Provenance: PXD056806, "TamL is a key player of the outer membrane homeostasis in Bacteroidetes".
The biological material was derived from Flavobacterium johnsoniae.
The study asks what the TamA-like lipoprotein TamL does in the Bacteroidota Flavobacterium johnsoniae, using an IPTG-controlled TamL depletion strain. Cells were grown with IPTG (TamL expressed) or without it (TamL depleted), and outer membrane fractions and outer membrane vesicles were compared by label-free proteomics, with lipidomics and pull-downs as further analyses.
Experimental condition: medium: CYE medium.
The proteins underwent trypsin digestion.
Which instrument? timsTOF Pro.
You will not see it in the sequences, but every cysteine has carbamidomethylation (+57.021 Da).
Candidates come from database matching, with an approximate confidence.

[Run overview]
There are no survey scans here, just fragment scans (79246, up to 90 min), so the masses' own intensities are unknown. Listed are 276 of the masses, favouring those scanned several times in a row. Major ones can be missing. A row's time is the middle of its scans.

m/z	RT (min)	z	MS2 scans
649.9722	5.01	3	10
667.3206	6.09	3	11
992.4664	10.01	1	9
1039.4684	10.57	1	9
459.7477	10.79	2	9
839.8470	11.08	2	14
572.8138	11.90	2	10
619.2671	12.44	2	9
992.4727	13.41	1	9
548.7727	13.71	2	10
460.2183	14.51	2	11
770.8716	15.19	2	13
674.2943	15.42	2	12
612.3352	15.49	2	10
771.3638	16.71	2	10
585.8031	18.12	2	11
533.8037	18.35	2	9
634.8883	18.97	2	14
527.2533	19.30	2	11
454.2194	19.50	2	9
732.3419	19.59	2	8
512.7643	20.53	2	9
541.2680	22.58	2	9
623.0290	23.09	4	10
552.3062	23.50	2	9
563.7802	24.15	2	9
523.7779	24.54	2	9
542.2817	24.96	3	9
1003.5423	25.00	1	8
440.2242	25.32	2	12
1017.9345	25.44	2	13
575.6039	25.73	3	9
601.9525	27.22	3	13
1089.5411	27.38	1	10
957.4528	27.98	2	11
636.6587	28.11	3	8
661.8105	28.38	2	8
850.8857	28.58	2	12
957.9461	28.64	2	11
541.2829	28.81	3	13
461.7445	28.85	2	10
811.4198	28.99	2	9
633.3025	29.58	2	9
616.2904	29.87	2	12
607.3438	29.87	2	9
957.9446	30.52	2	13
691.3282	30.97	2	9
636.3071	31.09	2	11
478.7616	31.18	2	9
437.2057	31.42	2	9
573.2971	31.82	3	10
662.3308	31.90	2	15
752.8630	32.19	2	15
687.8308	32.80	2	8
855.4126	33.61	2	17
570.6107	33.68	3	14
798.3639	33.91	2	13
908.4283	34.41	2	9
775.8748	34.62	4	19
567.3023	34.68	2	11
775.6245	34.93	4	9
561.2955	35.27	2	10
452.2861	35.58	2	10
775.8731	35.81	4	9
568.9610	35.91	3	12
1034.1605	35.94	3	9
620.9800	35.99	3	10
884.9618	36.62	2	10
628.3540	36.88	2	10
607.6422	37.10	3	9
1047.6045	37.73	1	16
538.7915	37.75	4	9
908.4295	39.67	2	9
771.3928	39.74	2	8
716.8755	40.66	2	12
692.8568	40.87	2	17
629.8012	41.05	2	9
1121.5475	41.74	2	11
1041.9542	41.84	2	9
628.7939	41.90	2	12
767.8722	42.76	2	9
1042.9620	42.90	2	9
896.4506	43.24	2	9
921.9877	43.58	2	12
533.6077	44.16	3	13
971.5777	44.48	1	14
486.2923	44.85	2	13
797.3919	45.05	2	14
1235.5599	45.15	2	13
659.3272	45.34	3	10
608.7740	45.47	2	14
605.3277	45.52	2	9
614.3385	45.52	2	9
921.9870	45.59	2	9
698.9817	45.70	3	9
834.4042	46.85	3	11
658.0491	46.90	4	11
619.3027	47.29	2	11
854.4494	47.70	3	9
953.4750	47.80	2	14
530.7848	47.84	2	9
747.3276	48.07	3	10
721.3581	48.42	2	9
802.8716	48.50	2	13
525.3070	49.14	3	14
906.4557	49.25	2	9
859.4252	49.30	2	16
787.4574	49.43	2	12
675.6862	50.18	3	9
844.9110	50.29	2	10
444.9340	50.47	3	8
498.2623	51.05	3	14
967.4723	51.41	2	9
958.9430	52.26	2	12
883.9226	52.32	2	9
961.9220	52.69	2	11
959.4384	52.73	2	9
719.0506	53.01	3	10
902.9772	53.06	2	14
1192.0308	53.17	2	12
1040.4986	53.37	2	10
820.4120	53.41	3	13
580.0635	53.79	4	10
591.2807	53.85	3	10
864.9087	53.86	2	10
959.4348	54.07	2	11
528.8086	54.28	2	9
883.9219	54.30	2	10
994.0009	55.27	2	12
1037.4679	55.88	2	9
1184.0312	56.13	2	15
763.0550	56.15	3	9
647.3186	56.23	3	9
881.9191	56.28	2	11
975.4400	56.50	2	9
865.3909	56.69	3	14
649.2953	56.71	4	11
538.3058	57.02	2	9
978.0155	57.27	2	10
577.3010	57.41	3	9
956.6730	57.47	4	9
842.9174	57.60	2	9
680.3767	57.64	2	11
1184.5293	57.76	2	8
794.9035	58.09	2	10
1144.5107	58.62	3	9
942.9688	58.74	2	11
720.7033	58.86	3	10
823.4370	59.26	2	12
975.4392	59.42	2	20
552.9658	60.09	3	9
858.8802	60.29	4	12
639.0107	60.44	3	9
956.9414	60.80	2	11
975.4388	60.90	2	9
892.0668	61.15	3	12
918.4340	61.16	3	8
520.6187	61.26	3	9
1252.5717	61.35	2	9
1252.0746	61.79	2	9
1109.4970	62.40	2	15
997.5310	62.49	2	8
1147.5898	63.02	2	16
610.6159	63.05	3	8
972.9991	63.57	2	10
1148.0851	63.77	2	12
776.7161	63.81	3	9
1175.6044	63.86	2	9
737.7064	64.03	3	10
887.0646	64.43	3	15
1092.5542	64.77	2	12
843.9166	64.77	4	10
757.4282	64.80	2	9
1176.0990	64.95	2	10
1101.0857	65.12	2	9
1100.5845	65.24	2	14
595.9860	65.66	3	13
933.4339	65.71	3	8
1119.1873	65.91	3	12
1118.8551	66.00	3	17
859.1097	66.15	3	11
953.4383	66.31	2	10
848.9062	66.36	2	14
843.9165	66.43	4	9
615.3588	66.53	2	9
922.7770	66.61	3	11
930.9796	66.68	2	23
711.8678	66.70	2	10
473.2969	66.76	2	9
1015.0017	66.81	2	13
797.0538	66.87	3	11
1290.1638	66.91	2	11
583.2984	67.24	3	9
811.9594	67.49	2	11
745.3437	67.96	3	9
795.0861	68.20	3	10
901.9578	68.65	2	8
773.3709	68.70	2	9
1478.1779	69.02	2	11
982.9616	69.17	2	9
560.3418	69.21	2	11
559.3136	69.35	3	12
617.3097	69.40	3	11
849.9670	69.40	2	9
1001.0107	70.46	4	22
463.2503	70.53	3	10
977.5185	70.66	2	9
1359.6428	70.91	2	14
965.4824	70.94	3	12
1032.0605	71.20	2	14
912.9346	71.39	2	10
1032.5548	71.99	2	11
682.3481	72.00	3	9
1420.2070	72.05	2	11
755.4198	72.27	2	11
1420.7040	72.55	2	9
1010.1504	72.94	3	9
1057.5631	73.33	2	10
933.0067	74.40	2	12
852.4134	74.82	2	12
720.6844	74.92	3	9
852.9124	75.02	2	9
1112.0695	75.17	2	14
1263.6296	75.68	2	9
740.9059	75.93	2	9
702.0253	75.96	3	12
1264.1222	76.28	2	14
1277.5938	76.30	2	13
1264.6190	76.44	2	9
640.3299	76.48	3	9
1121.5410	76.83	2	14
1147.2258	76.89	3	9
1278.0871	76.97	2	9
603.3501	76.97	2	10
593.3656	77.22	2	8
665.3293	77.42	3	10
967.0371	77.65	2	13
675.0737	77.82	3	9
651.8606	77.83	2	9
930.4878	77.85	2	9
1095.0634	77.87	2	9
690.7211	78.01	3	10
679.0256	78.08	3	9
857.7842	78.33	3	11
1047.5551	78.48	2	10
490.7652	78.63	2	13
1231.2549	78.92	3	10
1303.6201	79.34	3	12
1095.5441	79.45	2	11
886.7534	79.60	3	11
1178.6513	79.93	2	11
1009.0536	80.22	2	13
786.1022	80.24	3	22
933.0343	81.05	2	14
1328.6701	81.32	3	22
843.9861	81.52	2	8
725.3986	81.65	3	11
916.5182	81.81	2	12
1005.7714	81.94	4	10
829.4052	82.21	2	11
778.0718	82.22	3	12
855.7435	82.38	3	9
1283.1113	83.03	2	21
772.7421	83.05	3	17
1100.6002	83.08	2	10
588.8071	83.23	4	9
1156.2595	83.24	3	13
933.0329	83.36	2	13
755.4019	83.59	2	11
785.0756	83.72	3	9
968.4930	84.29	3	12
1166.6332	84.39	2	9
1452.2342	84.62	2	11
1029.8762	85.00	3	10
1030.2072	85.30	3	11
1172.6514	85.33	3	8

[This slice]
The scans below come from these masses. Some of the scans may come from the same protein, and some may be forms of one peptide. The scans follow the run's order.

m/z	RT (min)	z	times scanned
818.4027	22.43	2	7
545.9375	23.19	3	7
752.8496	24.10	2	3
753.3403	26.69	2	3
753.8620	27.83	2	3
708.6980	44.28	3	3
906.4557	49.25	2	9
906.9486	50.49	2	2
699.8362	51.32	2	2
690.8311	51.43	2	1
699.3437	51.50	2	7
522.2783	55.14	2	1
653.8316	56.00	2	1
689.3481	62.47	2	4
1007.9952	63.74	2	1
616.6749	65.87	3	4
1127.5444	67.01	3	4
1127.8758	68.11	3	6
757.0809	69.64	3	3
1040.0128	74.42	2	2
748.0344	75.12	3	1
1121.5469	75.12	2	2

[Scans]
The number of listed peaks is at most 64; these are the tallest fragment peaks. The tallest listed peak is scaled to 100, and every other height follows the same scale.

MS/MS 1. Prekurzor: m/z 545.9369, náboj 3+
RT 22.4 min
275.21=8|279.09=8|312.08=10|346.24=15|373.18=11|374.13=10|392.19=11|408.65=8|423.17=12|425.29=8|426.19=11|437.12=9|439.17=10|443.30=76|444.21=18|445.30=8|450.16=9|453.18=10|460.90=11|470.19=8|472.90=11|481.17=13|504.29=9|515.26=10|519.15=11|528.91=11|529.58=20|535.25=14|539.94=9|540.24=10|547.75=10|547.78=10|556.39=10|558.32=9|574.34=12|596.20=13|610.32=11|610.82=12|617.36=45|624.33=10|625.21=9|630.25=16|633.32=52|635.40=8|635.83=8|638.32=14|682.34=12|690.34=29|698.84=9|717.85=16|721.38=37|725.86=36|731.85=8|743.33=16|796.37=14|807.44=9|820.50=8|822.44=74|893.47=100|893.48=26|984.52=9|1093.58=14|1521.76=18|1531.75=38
Hits:
- NAANN(+0.98)GSIATYDPAKK: 90%
Fragment assignments:
m/z 275.21: y2
m/z 346.24: y3
m/z 443.30: y4
m/z 558.32: y5
m/z 721.38: y6
m/z 822.44: y7
m/z 893.47: y8
m/z 1093.58: y10
m/z 633.32: y12^2+
m/z 690.34: y13^2+
m/z 725.86: y14^2+
m/z 1521.76: y15
m/z 630.25: b7
m/z 743.33: b8
m/z 425.29: y4-18
m/z 624.33: y12-18^2+
m/z 796.37: b9-18

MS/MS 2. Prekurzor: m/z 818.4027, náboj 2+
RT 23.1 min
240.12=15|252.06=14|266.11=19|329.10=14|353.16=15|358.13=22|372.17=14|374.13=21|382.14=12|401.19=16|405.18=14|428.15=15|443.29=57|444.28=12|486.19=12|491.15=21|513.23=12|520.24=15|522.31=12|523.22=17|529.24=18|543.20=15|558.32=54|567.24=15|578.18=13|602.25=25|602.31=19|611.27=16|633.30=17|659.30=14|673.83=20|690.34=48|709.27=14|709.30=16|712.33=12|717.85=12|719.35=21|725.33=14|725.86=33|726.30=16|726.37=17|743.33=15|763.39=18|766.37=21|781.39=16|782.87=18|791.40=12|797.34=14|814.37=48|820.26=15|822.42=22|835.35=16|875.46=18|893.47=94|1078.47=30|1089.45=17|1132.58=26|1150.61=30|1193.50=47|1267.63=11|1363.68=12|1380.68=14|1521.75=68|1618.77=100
The same neutral mass as scan 1, at another charge. Shared peaks include that scan's b8, y4, y5, y7, y8, y13^2+, y14^2+ and y15.
Hits:
- NAANN(+0.98)GSIATYDPAKK: 95%
Fragment assignments:
m/z 443.29: y4
m/z 558.32: y5
m/z 822.42: y7
m/z 893.47: y8
m/z 1150.61: y11
m/z 690.34: y13^2+
m/z 725.86: y14^2+
m/z 1521.75: y15
m/z 486.19: b5
m/z 743.33: b8
m/z 814.37: b9
m/z 1078.47: b11
m/z 1193.50: b12
m/z 875.46: y8-18
m/z 1132.58: y11-18
m/z 353.16: b4-18
m/z 725.33: b8-18
m/z 726.30: b8-17
m/z 797.34: b9-17
m/z 358.13: internal ANN(+0.98)G
m/z 374.13: internal NN(+0.98)GS

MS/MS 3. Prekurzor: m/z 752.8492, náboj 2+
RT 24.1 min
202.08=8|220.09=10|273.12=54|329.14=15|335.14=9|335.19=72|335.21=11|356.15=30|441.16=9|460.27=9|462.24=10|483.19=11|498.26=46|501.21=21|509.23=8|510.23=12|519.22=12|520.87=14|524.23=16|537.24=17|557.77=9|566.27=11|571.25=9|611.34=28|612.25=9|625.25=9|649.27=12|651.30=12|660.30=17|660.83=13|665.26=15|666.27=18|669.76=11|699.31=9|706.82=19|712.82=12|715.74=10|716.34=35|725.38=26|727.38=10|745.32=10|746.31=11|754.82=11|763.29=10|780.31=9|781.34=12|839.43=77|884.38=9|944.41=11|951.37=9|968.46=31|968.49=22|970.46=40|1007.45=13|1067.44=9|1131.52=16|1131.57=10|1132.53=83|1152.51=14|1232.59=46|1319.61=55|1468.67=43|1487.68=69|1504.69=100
Hits:
- GQSTYENNLYSTK: 99%
Fragment assignments:
m/z 335.19: y3
m/z 498.26: y4
m/z 611.34: y5
m/z 725.38: y6
m/z 839.43: y7
m/z 968.46: y8
m/z 1131.52: y9
m/z 566.27: y9^2+
m/z 1232.59: y10
m/z 1319.61: y11
m/z 660.30: y11^2+
m/z 273.12: b3
m/z 537.24: b5
m/z 666.27: b6
m/z 780.31: b7
m/z 1007.45: b9
m/z 557.77: y9-17^2+
m/z 651.30: y11-18^2+
m/z 356.15: b4-18
m/z 519.22: b5-18
m/z 763.29: b7-17
m/z 1152.51: b10-18
m/z 509.23: a5
m/z 1504.69: p

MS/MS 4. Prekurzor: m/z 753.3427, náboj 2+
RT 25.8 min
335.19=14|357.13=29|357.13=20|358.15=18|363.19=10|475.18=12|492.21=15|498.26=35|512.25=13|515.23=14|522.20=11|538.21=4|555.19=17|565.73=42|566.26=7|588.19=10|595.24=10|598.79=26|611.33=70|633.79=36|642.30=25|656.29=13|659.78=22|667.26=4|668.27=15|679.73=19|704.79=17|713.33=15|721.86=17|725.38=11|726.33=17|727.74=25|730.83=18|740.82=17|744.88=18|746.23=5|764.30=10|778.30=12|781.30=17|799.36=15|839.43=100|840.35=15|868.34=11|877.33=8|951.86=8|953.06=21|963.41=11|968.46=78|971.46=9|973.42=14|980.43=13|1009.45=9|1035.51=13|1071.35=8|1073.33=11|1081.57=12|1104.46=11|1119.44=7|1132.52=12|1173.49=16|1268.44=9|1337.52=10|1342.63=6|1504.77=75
Against scan 3, this peptide measures about 0.99 Da heavier. Shared peaks include scan 3's y3, y4, y5, y6, y7, y8 and y9^2+. Moved by the same mass: scan 3's b5 to 538.21, b6 to 667.26, b7 to 781.30.
Hits:
- GQ(+0.98)STYENNLYSTK: 95%
Fragment assignments:
m/z 335.19: y3
m/z 498.26: y4
m/z 611.33: y5
m/z 725.38: y6
m/z 839.43: y7
m/z 968.46: y8
m/z 566.26: y9^2+
m/z 538.21: b5
m/z 667.26: b6
m/z 781.30: b7
m/z 357.13: b4-18
m/z 877.33: b8-18

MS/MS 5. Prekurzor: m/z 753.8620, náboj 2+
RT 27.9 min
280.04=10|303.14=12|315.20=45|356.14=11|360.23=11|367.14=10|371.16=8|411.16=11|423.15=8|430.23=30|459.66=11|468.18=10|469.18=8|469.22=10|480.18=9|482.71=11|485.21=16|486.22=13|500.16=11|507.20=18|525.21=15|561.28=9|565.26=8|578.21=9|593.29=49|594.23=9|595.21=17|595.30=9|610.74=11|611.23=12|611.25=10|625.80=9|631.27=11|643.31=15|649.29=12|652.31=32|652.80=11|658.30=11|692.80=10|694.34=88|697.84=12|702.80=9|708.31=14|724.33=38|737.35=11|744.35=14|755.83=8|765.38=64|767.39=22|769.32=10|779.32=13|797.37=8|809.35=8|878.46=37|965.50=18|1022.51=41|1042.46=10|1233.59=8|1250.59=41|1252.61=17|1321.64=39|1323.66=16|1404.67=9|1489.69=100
Hits:
- NAANNGSIATYDPAK: 99%
Fragment assignments:
m/z 315.20: y3
m/z 430.23: y4
m/z 593.29: y5
m/z 694.34: y6
m/z 765.38: y7
m/z 878.46: y8
m/z 965.50: y9
m/z 1022.51: y10
m/z 1250.59: y12
m/z 625.80: y12^2+
m/z 1321.64: y13
m/z 371.16: b4
m/z 485.21: b5
m/z 1233.59: y12-17
m/z 652.31: y13-18^2+
m/z 652.80: y13-17^2+
m/z 468.18: b5-17
m/z 525.21: b6-17
m/z 611.25: b7-18
m/z 724.33: b8-18

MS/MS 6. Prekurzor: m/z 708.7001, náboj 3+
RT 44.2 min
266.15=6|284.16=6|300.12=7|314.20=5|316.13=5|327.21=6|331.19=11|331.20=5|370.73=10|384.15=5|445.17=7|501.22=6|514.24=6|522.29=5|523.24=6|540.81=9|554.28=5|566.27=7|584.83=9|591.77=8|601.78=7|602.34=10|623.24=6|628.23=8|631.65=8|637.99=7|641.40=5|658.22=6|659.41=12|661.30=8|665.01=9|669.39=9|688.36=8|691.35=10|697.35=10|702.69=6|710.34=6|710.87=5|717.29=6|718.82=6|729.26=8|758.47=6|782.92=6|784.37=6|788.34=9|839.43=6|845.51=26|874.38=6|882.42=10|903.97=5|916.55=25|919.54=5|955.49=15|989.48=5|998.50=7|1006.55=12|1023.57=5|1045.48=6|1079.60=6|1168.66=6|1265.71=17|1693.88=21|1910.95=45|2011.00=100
Hits:
- ITSENNEAVSYASVSIKSPK: 99%
Fragment assignments:
m/z 331.20: y3
m/z 659.41: y6
m/z 758.47: y7
m/z 845.51: y8
m/z 916.55: y9
m/z 1079.60: y10
m/z 1265.71: y12
m/z 1693.88: y16
m/z 955.49: y18^2+
m/z 2011.00: y19
m/z 788.34: b7
m/z 1045.48: b10
m/z 989.48: b19^2+
m/z 641.40: y6-18
m/z 370.73: y7-18^2+
m/z 284.16: b3-18
m/z 702.69: p-18^3+

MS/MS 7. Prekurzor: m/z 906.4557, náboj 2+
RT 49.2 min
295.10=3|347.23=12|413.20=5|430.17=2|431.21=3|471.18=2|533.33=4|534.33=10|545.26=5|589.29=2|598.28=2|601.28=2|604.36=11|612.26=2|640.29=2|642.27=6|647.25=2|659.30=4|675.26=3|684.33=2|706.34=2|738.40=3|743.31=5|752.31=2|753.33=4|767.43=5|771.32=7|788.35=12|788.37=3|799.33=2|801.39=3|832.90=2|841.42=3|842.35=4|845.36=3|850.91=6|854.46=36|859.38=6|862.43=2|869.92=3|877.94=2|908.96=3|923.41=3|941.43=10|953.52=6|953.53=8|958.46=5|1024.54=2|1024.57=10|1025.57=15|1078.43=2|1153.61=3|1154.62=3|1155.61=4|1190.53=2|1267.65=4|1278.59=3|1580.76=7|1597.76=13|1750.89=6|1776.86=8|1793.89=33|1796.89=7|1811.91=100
Against scan 6, this peptide measures about 312.18 Da lighter. The peaks in common include that scan's b7. Moved by the same mass: scan 6's y6 to 347.23 (y3 here), y8 to 533.33 (y5 here), y9 to 604.36 (y6 here), y10 to 767.43 (y7 here), y12 to 953.53 (y9 here).
Hits:
- ITSENNEAVSYASVSIK: 99%
Fragment assignments:
m/z 347.23: y3
m/z 533.33: y5
m/z 604.36: y6
m/z 767.43: y7
m/z 854.46: y8
m/z 953.53: y9
m/z 1024.57: y10
m/z 1153.61: y11
m/z 1267.65: y12
m/z 1597.76: y15
m/z 431.21: b4
m/z 545.26: b5
m/z 659.30: b6
m/z 788.35: b7
m/z 859.38: b8
m/z 958.46: b9
m/z 1580.76: y15-17
m/z 413.20: b4-18
m/z 642.27: b6-17
m/z 771.32: b7-17
m/z 842.35: b8-17
m/z 941.43: b9-17
m/z 1190.53: b11-18
m/z 1811.91: p
m/z 1154.62: y11 M+1

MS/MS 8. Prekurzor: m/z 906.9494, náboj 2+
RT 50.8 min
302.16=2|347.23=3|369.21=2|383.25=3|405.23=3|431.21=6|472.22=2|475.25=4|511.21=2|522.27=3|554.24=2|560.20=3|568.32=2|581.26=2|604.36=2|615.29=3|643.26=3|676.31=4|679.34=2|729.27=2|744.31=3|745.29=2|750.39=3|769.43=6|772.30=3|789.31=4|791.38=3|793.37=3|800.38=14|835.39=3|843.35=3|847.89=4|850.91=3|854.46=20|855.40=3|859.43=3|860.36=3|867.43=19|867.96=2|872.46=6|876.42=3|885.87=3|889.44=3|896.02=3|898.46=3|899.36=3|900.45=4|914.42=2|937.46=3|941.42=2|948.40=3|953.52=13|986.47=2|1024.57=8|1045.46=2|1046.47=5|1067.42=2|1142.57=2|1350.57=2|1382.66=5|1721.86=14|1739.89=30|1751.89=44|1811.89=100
Against scan 7, the neutral mass is about 0.99 Da heavier. Shared peaks include that scan's b4, y3, y6, y8, y9 and y10. Moved by the same mass: that scan's b8 to 860.36.
Hits:
- ITSEN(+0.98)NEAVSYASVSIK: 60%
- ITSENN(+0.98)EAVSYASVSIK: 25%
Fragment assignments under the best match:
m/z 347.23: y3
m/z 604.36: y6
m/z 854.46: y8
m/z 953.52: y9
m/z 1024.57: y10
m/z 1382.66: y13
m/z 431.21: b4
m/z 789.31: b7
m/z 860.36: b8
m/z 1046.47: b10
m/z 750.39: y7-17
m/z 643.26: b6-17
m/z 772.30: b7-17
m/z 843.35: b8-17
m/z 941.42: b9-18
m/z 1350.57: b13-17

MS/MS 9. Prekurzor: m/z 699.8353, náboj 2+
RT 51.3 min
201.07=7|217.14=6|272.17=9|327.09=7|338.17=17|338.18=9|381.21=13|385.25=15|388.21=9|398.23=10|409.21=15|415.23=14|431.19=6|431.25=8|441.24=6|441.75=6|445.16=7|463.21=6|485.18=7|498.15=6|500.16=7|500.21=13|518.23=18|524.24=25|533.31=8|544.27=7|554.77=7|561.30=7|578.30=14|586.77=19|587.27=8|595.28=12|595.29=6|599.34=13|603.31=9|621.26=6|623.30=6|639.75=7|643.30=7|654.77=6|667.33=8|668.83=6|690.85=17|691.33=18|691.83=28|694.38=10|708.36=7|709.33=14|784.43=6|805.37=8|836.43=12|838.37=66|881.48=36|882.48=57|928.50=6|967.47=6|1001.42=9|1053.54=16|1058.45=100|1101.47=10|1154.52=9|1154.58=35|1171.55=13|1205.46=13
Hits:
- LNLGYENAN(+0.98)SFR: 90%
Fragment assignments:
m/z 524.24: y4
m/z 595.28: y5
m/z 709.33: y6
m/z 838.37: y7
m/z 1001.42: y8
m/z 1058.45: y9
m/z 1171.55: y10
m/z 643.30: y11^2+
m/z 398.23: b4
m/z 561.30: b5
m/z 1154.52: y10-17
m/z 381.21: b4-17
m/z 544.27: b5-17
m/z 533.31: a5
m/z 691.33: p-17^2+

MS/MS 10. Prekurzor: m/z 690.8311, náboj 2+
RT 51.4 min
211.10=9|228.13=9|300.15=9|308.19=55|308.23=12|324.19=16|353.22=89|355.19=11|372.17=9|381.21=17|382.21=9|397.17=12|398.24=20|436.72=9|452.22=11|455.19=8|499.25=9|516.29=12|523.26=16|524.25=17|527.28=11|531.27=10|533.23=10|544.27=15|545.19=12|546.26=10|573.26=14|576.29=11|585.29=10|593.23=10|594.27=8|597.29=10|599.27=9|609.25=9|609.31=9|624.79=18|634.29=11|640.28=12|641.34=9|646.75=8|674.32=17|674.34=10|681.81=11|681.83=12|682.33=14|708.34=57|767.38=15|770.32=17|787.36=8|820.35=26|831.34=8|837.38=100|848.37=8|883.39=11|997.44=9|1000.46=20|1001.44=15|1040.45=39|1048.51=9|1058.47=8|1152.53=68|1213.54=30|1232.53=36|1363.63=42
Hits:
- LN(-17.03)LGYENANSFR: 65%
Fragment assignments:
m/z 523.26: y4
m/z 708.34: y6
m/z 837.38: y7
m/z 1000.46: y8
m/z 634.29: y11^2+
m/z 211.10: b2
m/z 324.19: b3
m/z 381.21: b4
m/z 544.27: b5
m/z 787.36: b7
m/z 576.29: y5-18
m/z 820.35: y7-17
m/z 1040.45: y9-17
m/z 1152.53: y10-18
m/z 770.32: b7-17
m/z 353.22: a4
m/z 681.83: p-18^2+
m/z 682.33: p-18^2+ M+1

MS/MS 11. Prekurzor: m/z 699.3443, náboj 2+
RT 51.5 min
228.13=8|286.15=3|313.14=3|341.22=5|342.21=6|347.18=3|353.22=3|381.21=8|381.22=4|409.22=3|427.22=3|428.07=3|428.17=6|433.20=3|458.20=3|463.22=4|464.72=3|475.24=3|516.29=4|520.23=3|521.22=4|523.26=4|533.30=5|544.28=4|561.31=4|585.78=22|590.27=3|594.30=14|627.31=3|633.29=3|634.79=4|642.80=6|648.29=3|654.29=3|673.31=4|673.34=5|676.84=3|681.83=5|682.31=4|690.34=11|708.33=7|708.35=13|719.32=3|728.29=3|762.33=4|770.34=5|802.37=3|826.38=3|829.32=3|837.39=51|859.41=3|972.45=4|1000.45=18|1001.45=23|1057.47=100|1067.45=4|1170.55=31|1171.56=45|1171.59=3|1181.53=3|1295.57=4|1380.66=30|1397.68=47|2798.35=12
Against scan 9, the neutral mass is about 0.98 Da lighter. The peaks in common include that scan's b5. Moved by the same mass: that scan's y4 to 523.26, y5 to 594.30, y6 to 708.35, y7 to 837.39, y8 to 1000.45.
Hits:
- LNLGYENANSFR: 99%
Fragment assignments:
m/z 409.22: y3
m/z 523.26: y4
m/z 594.30: y5
m/z 708.35: y6
m/z 837.39: y7
m/z 1000.45: y8
m/z 1057.47: y9
m/z 1170.55: y10
m/z 585.78: y10^2+
m/z 642.80: y11^2+
m/z 228.13: b2
m/z 341.22: b3
m/z 561.31: b5
m/z 690.34: b6
m/z 520.23: y9-18^2+
m/z 381.21: b4-17
m/z 544.28: b5-17
m/z 673.31: b6-17
m/z 972.45: b9-17
m/z 1397.68: p
m/z 463.22: internal LGYE
m/z 1171.56: y10 M+1

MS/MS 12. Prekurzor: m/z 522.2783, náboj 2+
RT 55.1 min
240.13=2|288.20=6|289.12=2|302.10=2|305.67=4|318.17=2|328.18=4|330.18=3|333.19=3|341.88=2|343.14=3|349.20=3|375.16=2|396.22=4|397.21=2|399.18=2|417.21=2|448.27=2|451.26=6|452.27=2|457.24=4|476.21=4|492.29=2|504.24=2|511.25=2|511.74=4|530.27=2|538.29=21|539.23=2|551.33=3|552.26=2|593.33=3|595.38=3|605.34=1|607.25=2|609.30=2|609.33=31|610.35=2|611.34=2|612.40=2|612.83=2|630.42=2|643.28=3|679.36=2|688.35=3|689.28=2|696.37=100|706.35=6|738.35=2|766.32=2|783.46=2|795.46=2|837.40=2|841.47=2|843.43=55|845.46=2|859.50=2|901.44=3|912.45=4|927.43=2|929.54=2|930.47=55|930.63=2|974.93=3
Hits:
- LSFSASYIR: 99%
Fragment assignments:
m/z 288.20: y2
m/z 451.26: y3
m/z 538.29: y4
m/z 609.33: y5
m/z 696.37: y6
m/z 843.43: y7
m/z 930.47: y8
m/z 912.45: y8-18
m/z 330.18: b3-18
m/z 417.21: b4-18
m/z 738.35: b7-18

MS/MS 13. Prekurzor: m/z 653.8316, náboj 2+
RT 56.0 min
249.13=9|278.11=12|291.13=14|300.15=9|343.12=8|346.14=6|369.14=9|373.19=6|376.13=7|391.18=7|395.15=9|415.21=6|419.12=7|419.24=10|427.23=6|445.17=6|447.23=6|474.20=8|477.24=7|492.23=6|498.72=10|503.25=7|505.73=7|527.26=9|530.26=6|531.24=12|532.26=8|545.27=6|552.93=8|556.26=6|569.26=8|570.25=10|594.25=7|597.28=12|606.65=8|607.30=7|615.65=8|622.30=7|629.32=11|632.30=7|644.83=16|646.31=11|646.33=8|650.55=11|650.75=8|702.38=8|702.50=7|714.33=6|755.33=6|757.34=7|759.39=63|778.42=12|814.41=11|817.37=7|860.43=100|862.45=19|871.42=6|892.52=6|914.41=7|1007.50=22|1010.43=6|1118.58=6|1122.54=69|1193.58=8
Hits:
- LADFTGPLTEDK: 99%
Fragment assignments:
m/z 391.18: y3
m/z 492.23: y4
m/z 702.38: y6
m/z 759.39: y7
m/z 860.43: y8
m/z 1007.50: y9
m/z 1122.54: y10
m/z 1193.58: y11
m/z 597.28: y11^2+
m/z 447.23: b4
m/z 530.26: b5-18
m/z 644.83: p-18^2+
m/z 249.13: internal FT
m/z 556.26: internal PLTED

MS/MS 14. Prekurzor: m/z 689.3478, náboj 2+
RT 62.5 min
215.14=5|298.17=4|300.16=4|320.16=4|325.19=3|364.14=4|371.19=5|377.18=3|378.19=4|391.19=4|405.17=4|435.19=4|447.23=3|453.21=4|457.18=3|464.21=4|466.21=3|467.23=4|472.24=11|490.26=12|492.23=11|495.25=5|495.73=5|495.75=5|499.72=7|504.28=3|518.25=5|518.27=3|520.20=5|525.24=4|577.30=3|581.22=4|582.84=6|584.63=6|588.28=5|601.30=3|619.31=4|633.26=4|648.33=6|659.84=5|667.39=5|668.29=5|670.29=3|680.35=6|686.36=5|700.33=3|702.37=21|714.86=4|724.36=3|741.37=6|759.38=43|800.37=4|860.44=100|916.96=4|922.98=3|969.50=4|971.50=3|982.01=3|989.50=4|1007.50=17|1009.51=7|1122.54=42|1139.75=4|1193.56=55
Relative to scan 13, this peptide measures about 71.03 Da heavier. Recurring here: that scan's y3, y4, y6, y7, y8, y9, y10 and y11. Shifted by that mass: scan 13's b4 to 518.27 (b5 here).
Hits:
- ALADFTGPLTEDK: 99%
Fragment assignments:
m/z 391.19: y3
m/z 492.23: y4
m/z 702.37: y6
m/z 759.38: y7
m/z 860.44: y8
m/z 1007.50: y9
m/z 1122.54: y10
m/z 1193.56: y11
m/z 371.19: b4
m/z 518.27: b5
m/z 619.31: b6
m/z 588.28: y5-17
m/z 741.37: y7-18
m/z 989.50: y9-18
m/z 495.25: y9-18^2+
m/z 495.75: y9-17^2+
m/z 601.30: b6-18
m/z 969.50: b10-18
m/z 490.26: a5
m/z 680.35: p-18^2+
m/z 215.14: internal LT
m/z 300.16: internal LAD
m/z 435.19: internal ADFT
m/z 447.23: internal LADF

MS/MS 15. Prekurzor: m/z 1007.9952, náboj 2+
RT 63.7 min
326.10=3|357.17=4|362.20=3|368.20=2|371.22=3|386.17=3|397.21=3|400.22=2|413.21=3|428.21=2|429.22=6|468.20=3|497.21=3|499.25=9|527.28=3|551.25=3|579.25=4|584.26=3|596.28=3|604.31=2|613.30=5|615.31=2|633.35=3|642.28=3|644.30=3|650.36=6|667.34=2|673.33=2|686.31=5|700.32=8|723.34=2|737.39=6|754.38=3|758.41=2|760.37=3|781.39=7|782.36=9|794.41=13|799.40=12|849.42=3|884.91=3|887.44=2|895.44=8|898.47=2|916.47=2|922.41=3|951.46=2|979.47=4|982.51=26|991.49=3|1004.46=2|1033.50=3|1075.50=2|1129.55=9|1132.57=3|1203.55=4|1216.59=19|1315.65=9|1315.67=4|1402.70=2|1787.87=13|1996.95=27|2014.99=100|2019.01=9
Hits:
- LDQAANSVSFSTGSFNTLR: 99%
Fragment assignments:
m/z 650.36: y5
m/z 737.39: y6
m/z 794.41: y7
m/z 982.51: y9
m/z 1129.55: y10
m/z 1216.59: y11
m/z 1315.67: y12
m/z 1402.70: y13
m/z 951.46: y18^2+
m/z 357.17: b3
m/z 428.21: b4
m/z 499.25: b5
m/z 613.30: b6
m/z 700.32: b7
m/z 799.40: b8
m/z 1033.50: b10
m/z 596.28: b6-17
m/z 781.39: b8-18
m/z 782.36: b8-17
m/z 1203.55: b12-18
m/z 400.22: a4
m/z 2014.99: p
m/z 386.17: internal DQAA

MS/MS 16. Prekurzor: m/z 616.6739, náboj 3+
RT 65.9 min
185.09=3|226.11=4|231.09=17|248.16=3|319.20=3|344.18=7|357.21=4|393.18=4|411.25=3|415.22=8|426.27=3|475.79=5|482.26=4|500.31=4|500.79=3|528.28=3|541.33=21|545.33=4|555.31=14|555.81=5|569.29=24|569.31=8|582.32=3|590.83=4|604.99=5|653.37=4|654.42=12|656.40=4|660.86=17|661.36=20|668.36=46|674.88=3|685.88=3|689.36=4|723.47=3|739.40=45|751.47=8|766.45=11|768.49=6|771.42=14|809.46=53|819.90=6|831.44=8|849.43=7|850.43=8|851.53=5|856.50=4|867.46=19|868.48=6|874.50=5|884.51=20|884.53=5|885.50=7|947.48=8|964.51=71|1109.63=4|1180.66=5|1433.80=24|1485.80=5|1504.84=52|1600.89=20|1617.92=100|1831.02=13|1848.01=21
Hits:
- TEIALKDLPQAVSYATK: 99%
Fragment assignments:
m/z 248.16: y2
m/z 319.20: y3
m/z 482.26: y4
m/z 569.29: y5
m/z 668.36: y6
m/z 739.40: y7
m/z 867.46: y8
m/z 964.51: y9
m/z 660.86: y12^2+
m/z 1433.80: y13
m/z 1504.84: y14
m/z 1617.92: y15
m/z 809.46: y15^2+
m/z 231.09: b2
m/z 344.18: b3
m/z 415.22: b4
m/z 656.40: b6
m/z 771.42: b7
m/z 884.51: b8
m/z 1109.63: b10
m/z 555.31: b10^2+
m/z 1180.66: b11
m/z 590.83: b11^2+
m/z 850.43: y8-17
m/z 947.48: y9-17
m/z 1600.89: y15-17
m/z 582.32: b11-17^2+
m/z 674.88: b13-18^2+
m/z 1848.01: p
m/z 661.36: y12^2+ M+1

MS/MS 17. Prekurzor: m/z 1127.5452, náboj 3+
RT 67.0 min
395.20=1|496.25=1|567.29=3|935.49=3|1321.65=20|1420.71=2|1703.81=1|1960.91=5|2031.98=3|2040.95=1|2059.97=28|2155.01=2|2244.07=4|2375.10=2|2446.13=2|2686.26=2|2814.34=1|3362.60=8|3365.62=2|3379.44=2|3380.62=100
Hits:
- TGALDHNLIAGYDYAQEQVPSGGSQLQATGYR: 90%
Fragment assignments:
m/z 395.20: y3
m/z 496.25: y4
m/z 567.29: y5
m/z 1321.65: y13
m/z 1420.71: y14
m/z 2155.01: y20
m/z 2375.10: y22
m/z 2446.13: y23
m/z 935.49: b9
m/z 1703.81: b16
m/z 1960.91: b18
m/z 2059.97: b19
m/z 2244.07: b21
m/z 2686.26: b26
m/z 2814.34: b27
m/z 2031.98: a19
m/z 3380.62: p

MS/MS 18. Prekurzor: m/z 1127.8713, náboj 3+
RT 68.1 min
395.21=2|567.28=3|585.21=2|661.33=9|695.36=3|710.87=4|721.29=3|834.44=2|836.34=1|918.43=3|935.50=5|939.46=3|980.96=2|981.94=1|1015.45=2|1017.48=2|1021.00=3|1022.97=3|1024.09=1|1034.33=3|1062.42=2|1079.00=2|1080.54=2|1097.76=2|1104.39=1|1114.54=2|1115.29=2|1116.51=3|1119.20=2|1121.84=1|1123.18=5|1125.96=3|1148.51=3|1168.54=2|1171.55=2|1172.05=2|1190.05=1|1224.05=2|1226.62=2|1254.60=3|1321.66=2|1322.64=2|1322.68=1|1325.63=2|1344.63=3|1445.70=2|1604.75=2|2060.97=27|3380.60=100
Compared with scan 17, the neutral mass is about 0.98 Da heavier. Recurring here: scan 17's b9, y3, y5 and y13. Shifted by that mass: scan 17's b19 to 2060.97.
Hits:
- TGALDHNLIAGYDYAQEQ(+0.98)VPSGGSQLQATGYR: 55%
- TGALDHNLIAGYDYAQ(+0.98)EQVPSGGSQLQATGYR: 30%
Fragment assignments under the best match:
m/z 395.21: y3
m/z 567.28: y5
m/z 695.36: y6
m/z 1080.54: y10
m/z 1321.66: y13
m/z 661.33: y13^2+
m/z 710.87: y14^2+
m/z 939.46: y18^2+
m/z 1021.00: y19^2+
m/z 1224.05: y23^2+
m/z 935.50: b9
m/z 1226.62: b12
m/z 2060.97: b19
m/z 1171.55: b23-17^2+
m/z 1172.05: b23-17^2+ M+1

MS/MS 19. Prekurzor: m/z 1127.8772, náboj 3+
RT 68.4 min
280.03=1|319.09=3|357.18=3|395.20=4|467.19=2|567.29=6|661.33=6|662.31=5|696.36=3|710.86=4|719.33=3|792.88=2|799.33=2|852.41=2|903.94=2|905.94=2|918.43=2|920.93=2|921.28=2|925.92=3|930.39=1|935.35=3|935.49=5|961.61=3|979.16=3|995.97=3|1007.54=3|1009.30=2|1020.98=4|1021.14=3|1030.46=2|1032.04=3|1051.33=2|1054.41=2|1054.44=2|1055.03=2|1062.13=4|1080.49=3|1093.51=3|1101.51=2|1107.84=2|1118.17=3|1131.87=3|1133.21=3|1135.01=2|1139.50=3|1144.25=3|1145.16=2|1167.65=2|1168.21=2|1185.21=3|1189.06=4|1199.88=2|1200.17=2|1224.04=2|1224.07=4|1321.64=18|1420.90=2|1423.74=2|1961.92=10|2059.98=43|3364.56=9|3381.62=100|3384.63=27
Hits:
- TGALDHNLIAGYDYAQEQVPSGGSQLQATGYR selected as M+1: 35%
- TGALDHNLIAGYDYAQEQ(+0.98)VPSGGSQLQATGYR: 20%
Fragment assignments under the best match:
m/z 395.20: y3
m/z 567.29: y5
m/z 1321.64: y13
m/z 661.33: y13^2+
m/z 710.86: y14^2+
m/z 935.49: b9
m/z 852.41: b16^2+
m/z 2059.98: b19
m/z 357.18: internal EQV

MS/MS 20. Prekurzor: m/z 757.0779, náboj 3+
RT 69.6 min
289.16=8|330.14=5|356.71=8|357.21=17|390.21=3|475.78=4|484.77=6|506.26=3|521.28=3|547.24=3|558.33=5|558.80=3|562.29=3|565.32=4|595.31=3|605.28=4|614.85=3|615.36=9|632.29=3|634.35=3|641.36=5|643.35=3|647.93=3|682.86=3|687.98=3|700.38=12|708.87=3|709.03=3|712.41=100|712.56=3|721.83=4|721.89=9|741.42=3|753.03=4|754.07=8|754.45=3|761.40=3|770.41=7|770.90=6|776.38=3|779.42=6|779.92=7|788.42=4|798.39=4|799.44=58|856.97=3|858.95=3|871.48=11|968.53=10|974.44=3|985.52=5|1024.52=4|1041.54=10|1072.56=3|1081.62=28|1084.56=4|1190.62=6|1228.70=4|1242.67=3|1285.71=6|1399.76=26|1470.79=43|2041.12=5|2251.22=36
Hits:
- VEVLKGPSSALFGNASPGGVLNR: 99%
Fragment assignments:
m/z 289.16: y2
m/z 558.33: y5
m/z 615.36: y6
m/z 712.41: y7
m/z 356.71: y7^2+
m/z 799.44: y8
m/z 1041.54: y11
m/z 521.28: y11^2+
m/z 2041.12: y21
m/z 968.53: b10
m/z 484.77: b10^2+
m/z 1081.62: b11
m/z 1228.70: b12
m/z 614.85: b12^2+
m/z 1285.71: b13
m/z 643.35: b13^2+
m/z 1399.76: b14
m/z 700.38: b14^2+
m/z 1470.79: b15
m/z 779.42: b16^2+
m/z 1024.52: y11-17
m/z 634.35: b13-18^2+
m/z 770.41: b16-18^2+
m/z 770.90: b16-17^2+

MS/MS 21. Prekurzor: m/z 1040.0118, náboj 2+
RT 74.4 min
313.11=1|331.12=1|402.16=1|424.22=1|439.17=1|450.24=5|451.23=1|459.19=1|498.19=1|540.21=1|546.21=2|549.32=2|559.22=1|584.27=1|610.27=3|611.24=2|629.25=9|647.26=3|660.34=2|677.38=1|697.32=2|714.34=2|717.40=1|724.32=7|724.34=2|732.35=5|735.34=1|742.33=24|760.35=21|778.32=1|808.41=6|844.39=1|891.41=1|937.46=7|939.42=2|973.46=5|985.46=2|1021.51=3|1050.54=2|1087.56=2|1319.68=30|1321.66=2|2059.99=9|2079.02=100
Hits:
- ASAGDGSTIPTAIEMQVFQR: 99%
Fragment assignments:
m/z 450.24: y3
m/z 549.32: y4
m/z 677.38: y5
m/z 808.41: y6
m/z 937.46: y7
m/z 1050.54: y8
m/z 1319.68: y11
m/z 660.34: y11^2+
m/z 402.16: b5
m/z 459.19: b6
m/z 546.21: b7
m/z 647.26: b8
m/z 760.35: b9
m/z 629.25: b8-18
m/z 742.33: b9-18
m/z 732.35: a9
m/z 2079.02: p
m/z 331.12: internal SAGD

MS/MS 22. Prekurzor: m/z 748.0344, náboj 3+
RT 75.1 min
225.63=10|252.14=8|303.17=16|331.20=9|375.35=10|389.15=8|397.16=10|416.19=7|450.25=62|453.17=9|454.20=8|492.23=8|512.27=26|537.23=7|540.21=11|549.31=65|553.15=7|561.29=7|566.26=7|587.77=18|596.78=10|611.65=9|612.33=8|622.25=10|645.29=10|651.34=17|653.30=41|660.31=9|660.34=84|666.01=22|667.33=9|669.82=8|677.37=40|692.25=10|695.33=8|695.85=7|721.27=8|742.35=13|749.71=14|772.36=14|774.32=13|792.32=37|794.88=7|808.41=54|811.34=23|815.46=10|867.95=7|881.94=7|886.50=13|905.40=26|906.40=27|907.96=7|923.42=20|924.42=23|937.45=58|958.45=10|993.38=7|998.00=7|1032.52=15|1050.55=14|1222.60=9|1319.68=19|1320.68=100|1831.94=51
Against scan 21, this peptide measures about 163.07 Da heavier. The peaks in common include scan 21's y3, y4, y5, y6, y7, y8, y11 and y11^2+. Moved by the same mass: that scan's b6 to 622.25 (b7 here), b9 to 923.42 (b10 here).
Hits:
- YASAGDGSTIPTAIEMQVFQR: 99%
Fragment assignments:
m/z 303.17: y2
m/z 450.25: y3
m/z 225.63: y3^2+
m/z 549.31: y4
m/z 677.37: y5
m/z 808.41: y6
m/z 937.45: y7
m/z 1050.55: y8
m/z 561.29: y9^2+
m/z 1319.68: y11
m/z 660.34: y11^2+
m/z 622.25: b7
m/z 923.42: b10
m/z 1032.52: y8-18
m/z 651.34: y11-18^2+
m/z 792.32: b9-18
m/z 905.40: b10-18
m/z 742.35: p-17^3+
m/z 389.15: internal EMQ
m/z 906.40: b10-18 M+1
m/z 924.42: b10 M+1

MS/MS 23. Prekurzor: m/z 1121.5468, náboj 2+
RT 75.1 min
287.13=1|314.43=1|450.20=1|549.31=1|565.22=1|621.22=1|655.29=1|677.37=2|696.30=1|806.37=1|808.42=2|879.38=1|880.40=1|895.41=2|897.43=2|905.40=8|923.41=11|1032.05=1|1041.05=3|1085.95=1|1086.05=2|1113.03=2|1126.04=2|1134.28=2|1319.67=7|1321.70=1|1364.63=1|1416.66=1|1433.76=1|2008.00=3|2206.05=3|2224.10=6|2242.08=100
Same neutral mass as scan 22, in a different charge state and at about the same time. Recurring here: that scan's b10, y4, y5, y6 and y11.
Hits:
- YASAGDGSTIPTAIEMQVFQR: 90%
Fragment assignments:
m/z 549.31: y4
m/z 677.37: y5
m/z 808.42: y6
m/z 1319.67: y11
m/z 2008.00: y19
m/z 450.20: b5
m/z 565.22: b6
m/z 923.41: b10
m/z 905.40: b10-18
m/z 1416.66: b15-18
m/z 895.41: a10
m/z 1113.03: p-17^2+
m/z 2242.08: p
m/z 287.13: internal ASAG

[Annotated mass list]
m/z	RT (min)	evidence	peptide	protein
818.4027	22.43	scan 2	NAANN(+0.98)GSIATYDPAKK	TonB-dependent siderophore receptor (A5FCM0)
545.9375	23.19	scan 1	NAANN(+0.98)GSIATYDPAKK	TonB-dependent siderophore receptor (A5FCM0)
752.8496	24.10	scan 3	GQSTYENNLYSTK	TonB-dependent siderophore receptor (A5FCM0)
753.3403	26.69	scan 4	GQ(+0.98)STYENNLYSTK	TonB-dependent siderophore receptor (A5FCM0)
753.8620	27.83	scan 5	NAANNGSIATYDPAK	TonB-dependent siderophore receptor (A5FCM0)
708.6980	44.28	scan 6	ITSENNEAVSYASVSIKSPK	TonB-dependent siderophore receptor (A5FCM0)
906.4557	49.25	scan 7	ITSENNEAVSYASVSIK	TonB-dependent siderophore receptor (A5FCM0)
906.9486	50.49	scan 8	ITSEN(+0.98)NEAVSYASVSIK (site uncertain)	TonB-dependent siderophore receptor (A5FCM0)
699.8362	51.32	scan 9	LNLGYENAN(+0.98)SFR	TonB-dependent siderophore receptor (A5FCM0)
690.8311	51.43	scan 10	LN(-17.03)LGYENANSFR (uncertain)	TonB-dependent siderophore receptor (A5FCM0), if the peptide is right
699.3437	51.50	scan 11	LNLGYENANSFR	TonB-dependent siderophore receptor (A5FCM0)
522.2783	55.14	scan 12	LSFSASYIR	TonB-dependent siderophore receptor (A5FCM0)
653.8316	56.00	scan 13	LADFTGPLTEDK	TonB-dependent siderophore receptor (A5FCM0)
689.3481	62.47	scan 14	ALADFTGPLTEDK	TonB-dependent siderophore receptor (A5FCM0)
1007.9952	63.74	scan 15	LDQAANSVSFSTGSFNTLR	TonB-dependent siderophore receptor (A5FCM0)
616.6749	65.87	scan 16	TEIALKDLPQAVSYATK	TonB-dependent siderophore receptor (A5FCM0)
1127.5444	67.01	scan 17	TGALDHNLIAGYDYAQEQVPSGGSQLQATGYR	TonB-dependent siderophore receptor (A5FCM0)
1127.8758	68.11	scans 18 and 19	TGALDHNLIAGYDYAQEQ(+0.98)VPSGGSQLQATGYR (site uncertain)	TonB-dependent siderophore receptor (A5FCM0)
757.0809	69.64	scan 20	VEVLKGPSSALFGNASPGGVLNR	TonB-dependent siderophore receptor (A5FCM0)
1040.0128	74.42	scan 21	ASAGDGSTIPTAIEMQVFQR	TonB-dependent siderophore receptor (A5FCM0)
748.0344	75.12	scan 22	YASAGDGSTIPTAIEMQVFQR	TonB-dependent siderophore receptor (A5FCM0)
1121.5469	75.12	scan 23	YASAGDGSTIPTAIEMQVFQR	TonB-dependent siderophore receptor (A5FCM0)

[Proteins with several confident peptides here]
- Scans 1, 2, 3, 4, 5, 6, 7, 8, 9, 11, 12, 13, 14, 15, 16, 17, 18, 20, 21, 22 and 23: 15 peptides of TonB-dependent siderophore receptor (Fjoh_4039, A5FCM0). These scans cover residues 27-46, 128-144, 211-233, 239-270, 276-287, 327-339, 370-378, 394-414 and 433-480 of its 814 residues. Scans 10 and 19 may belong here too.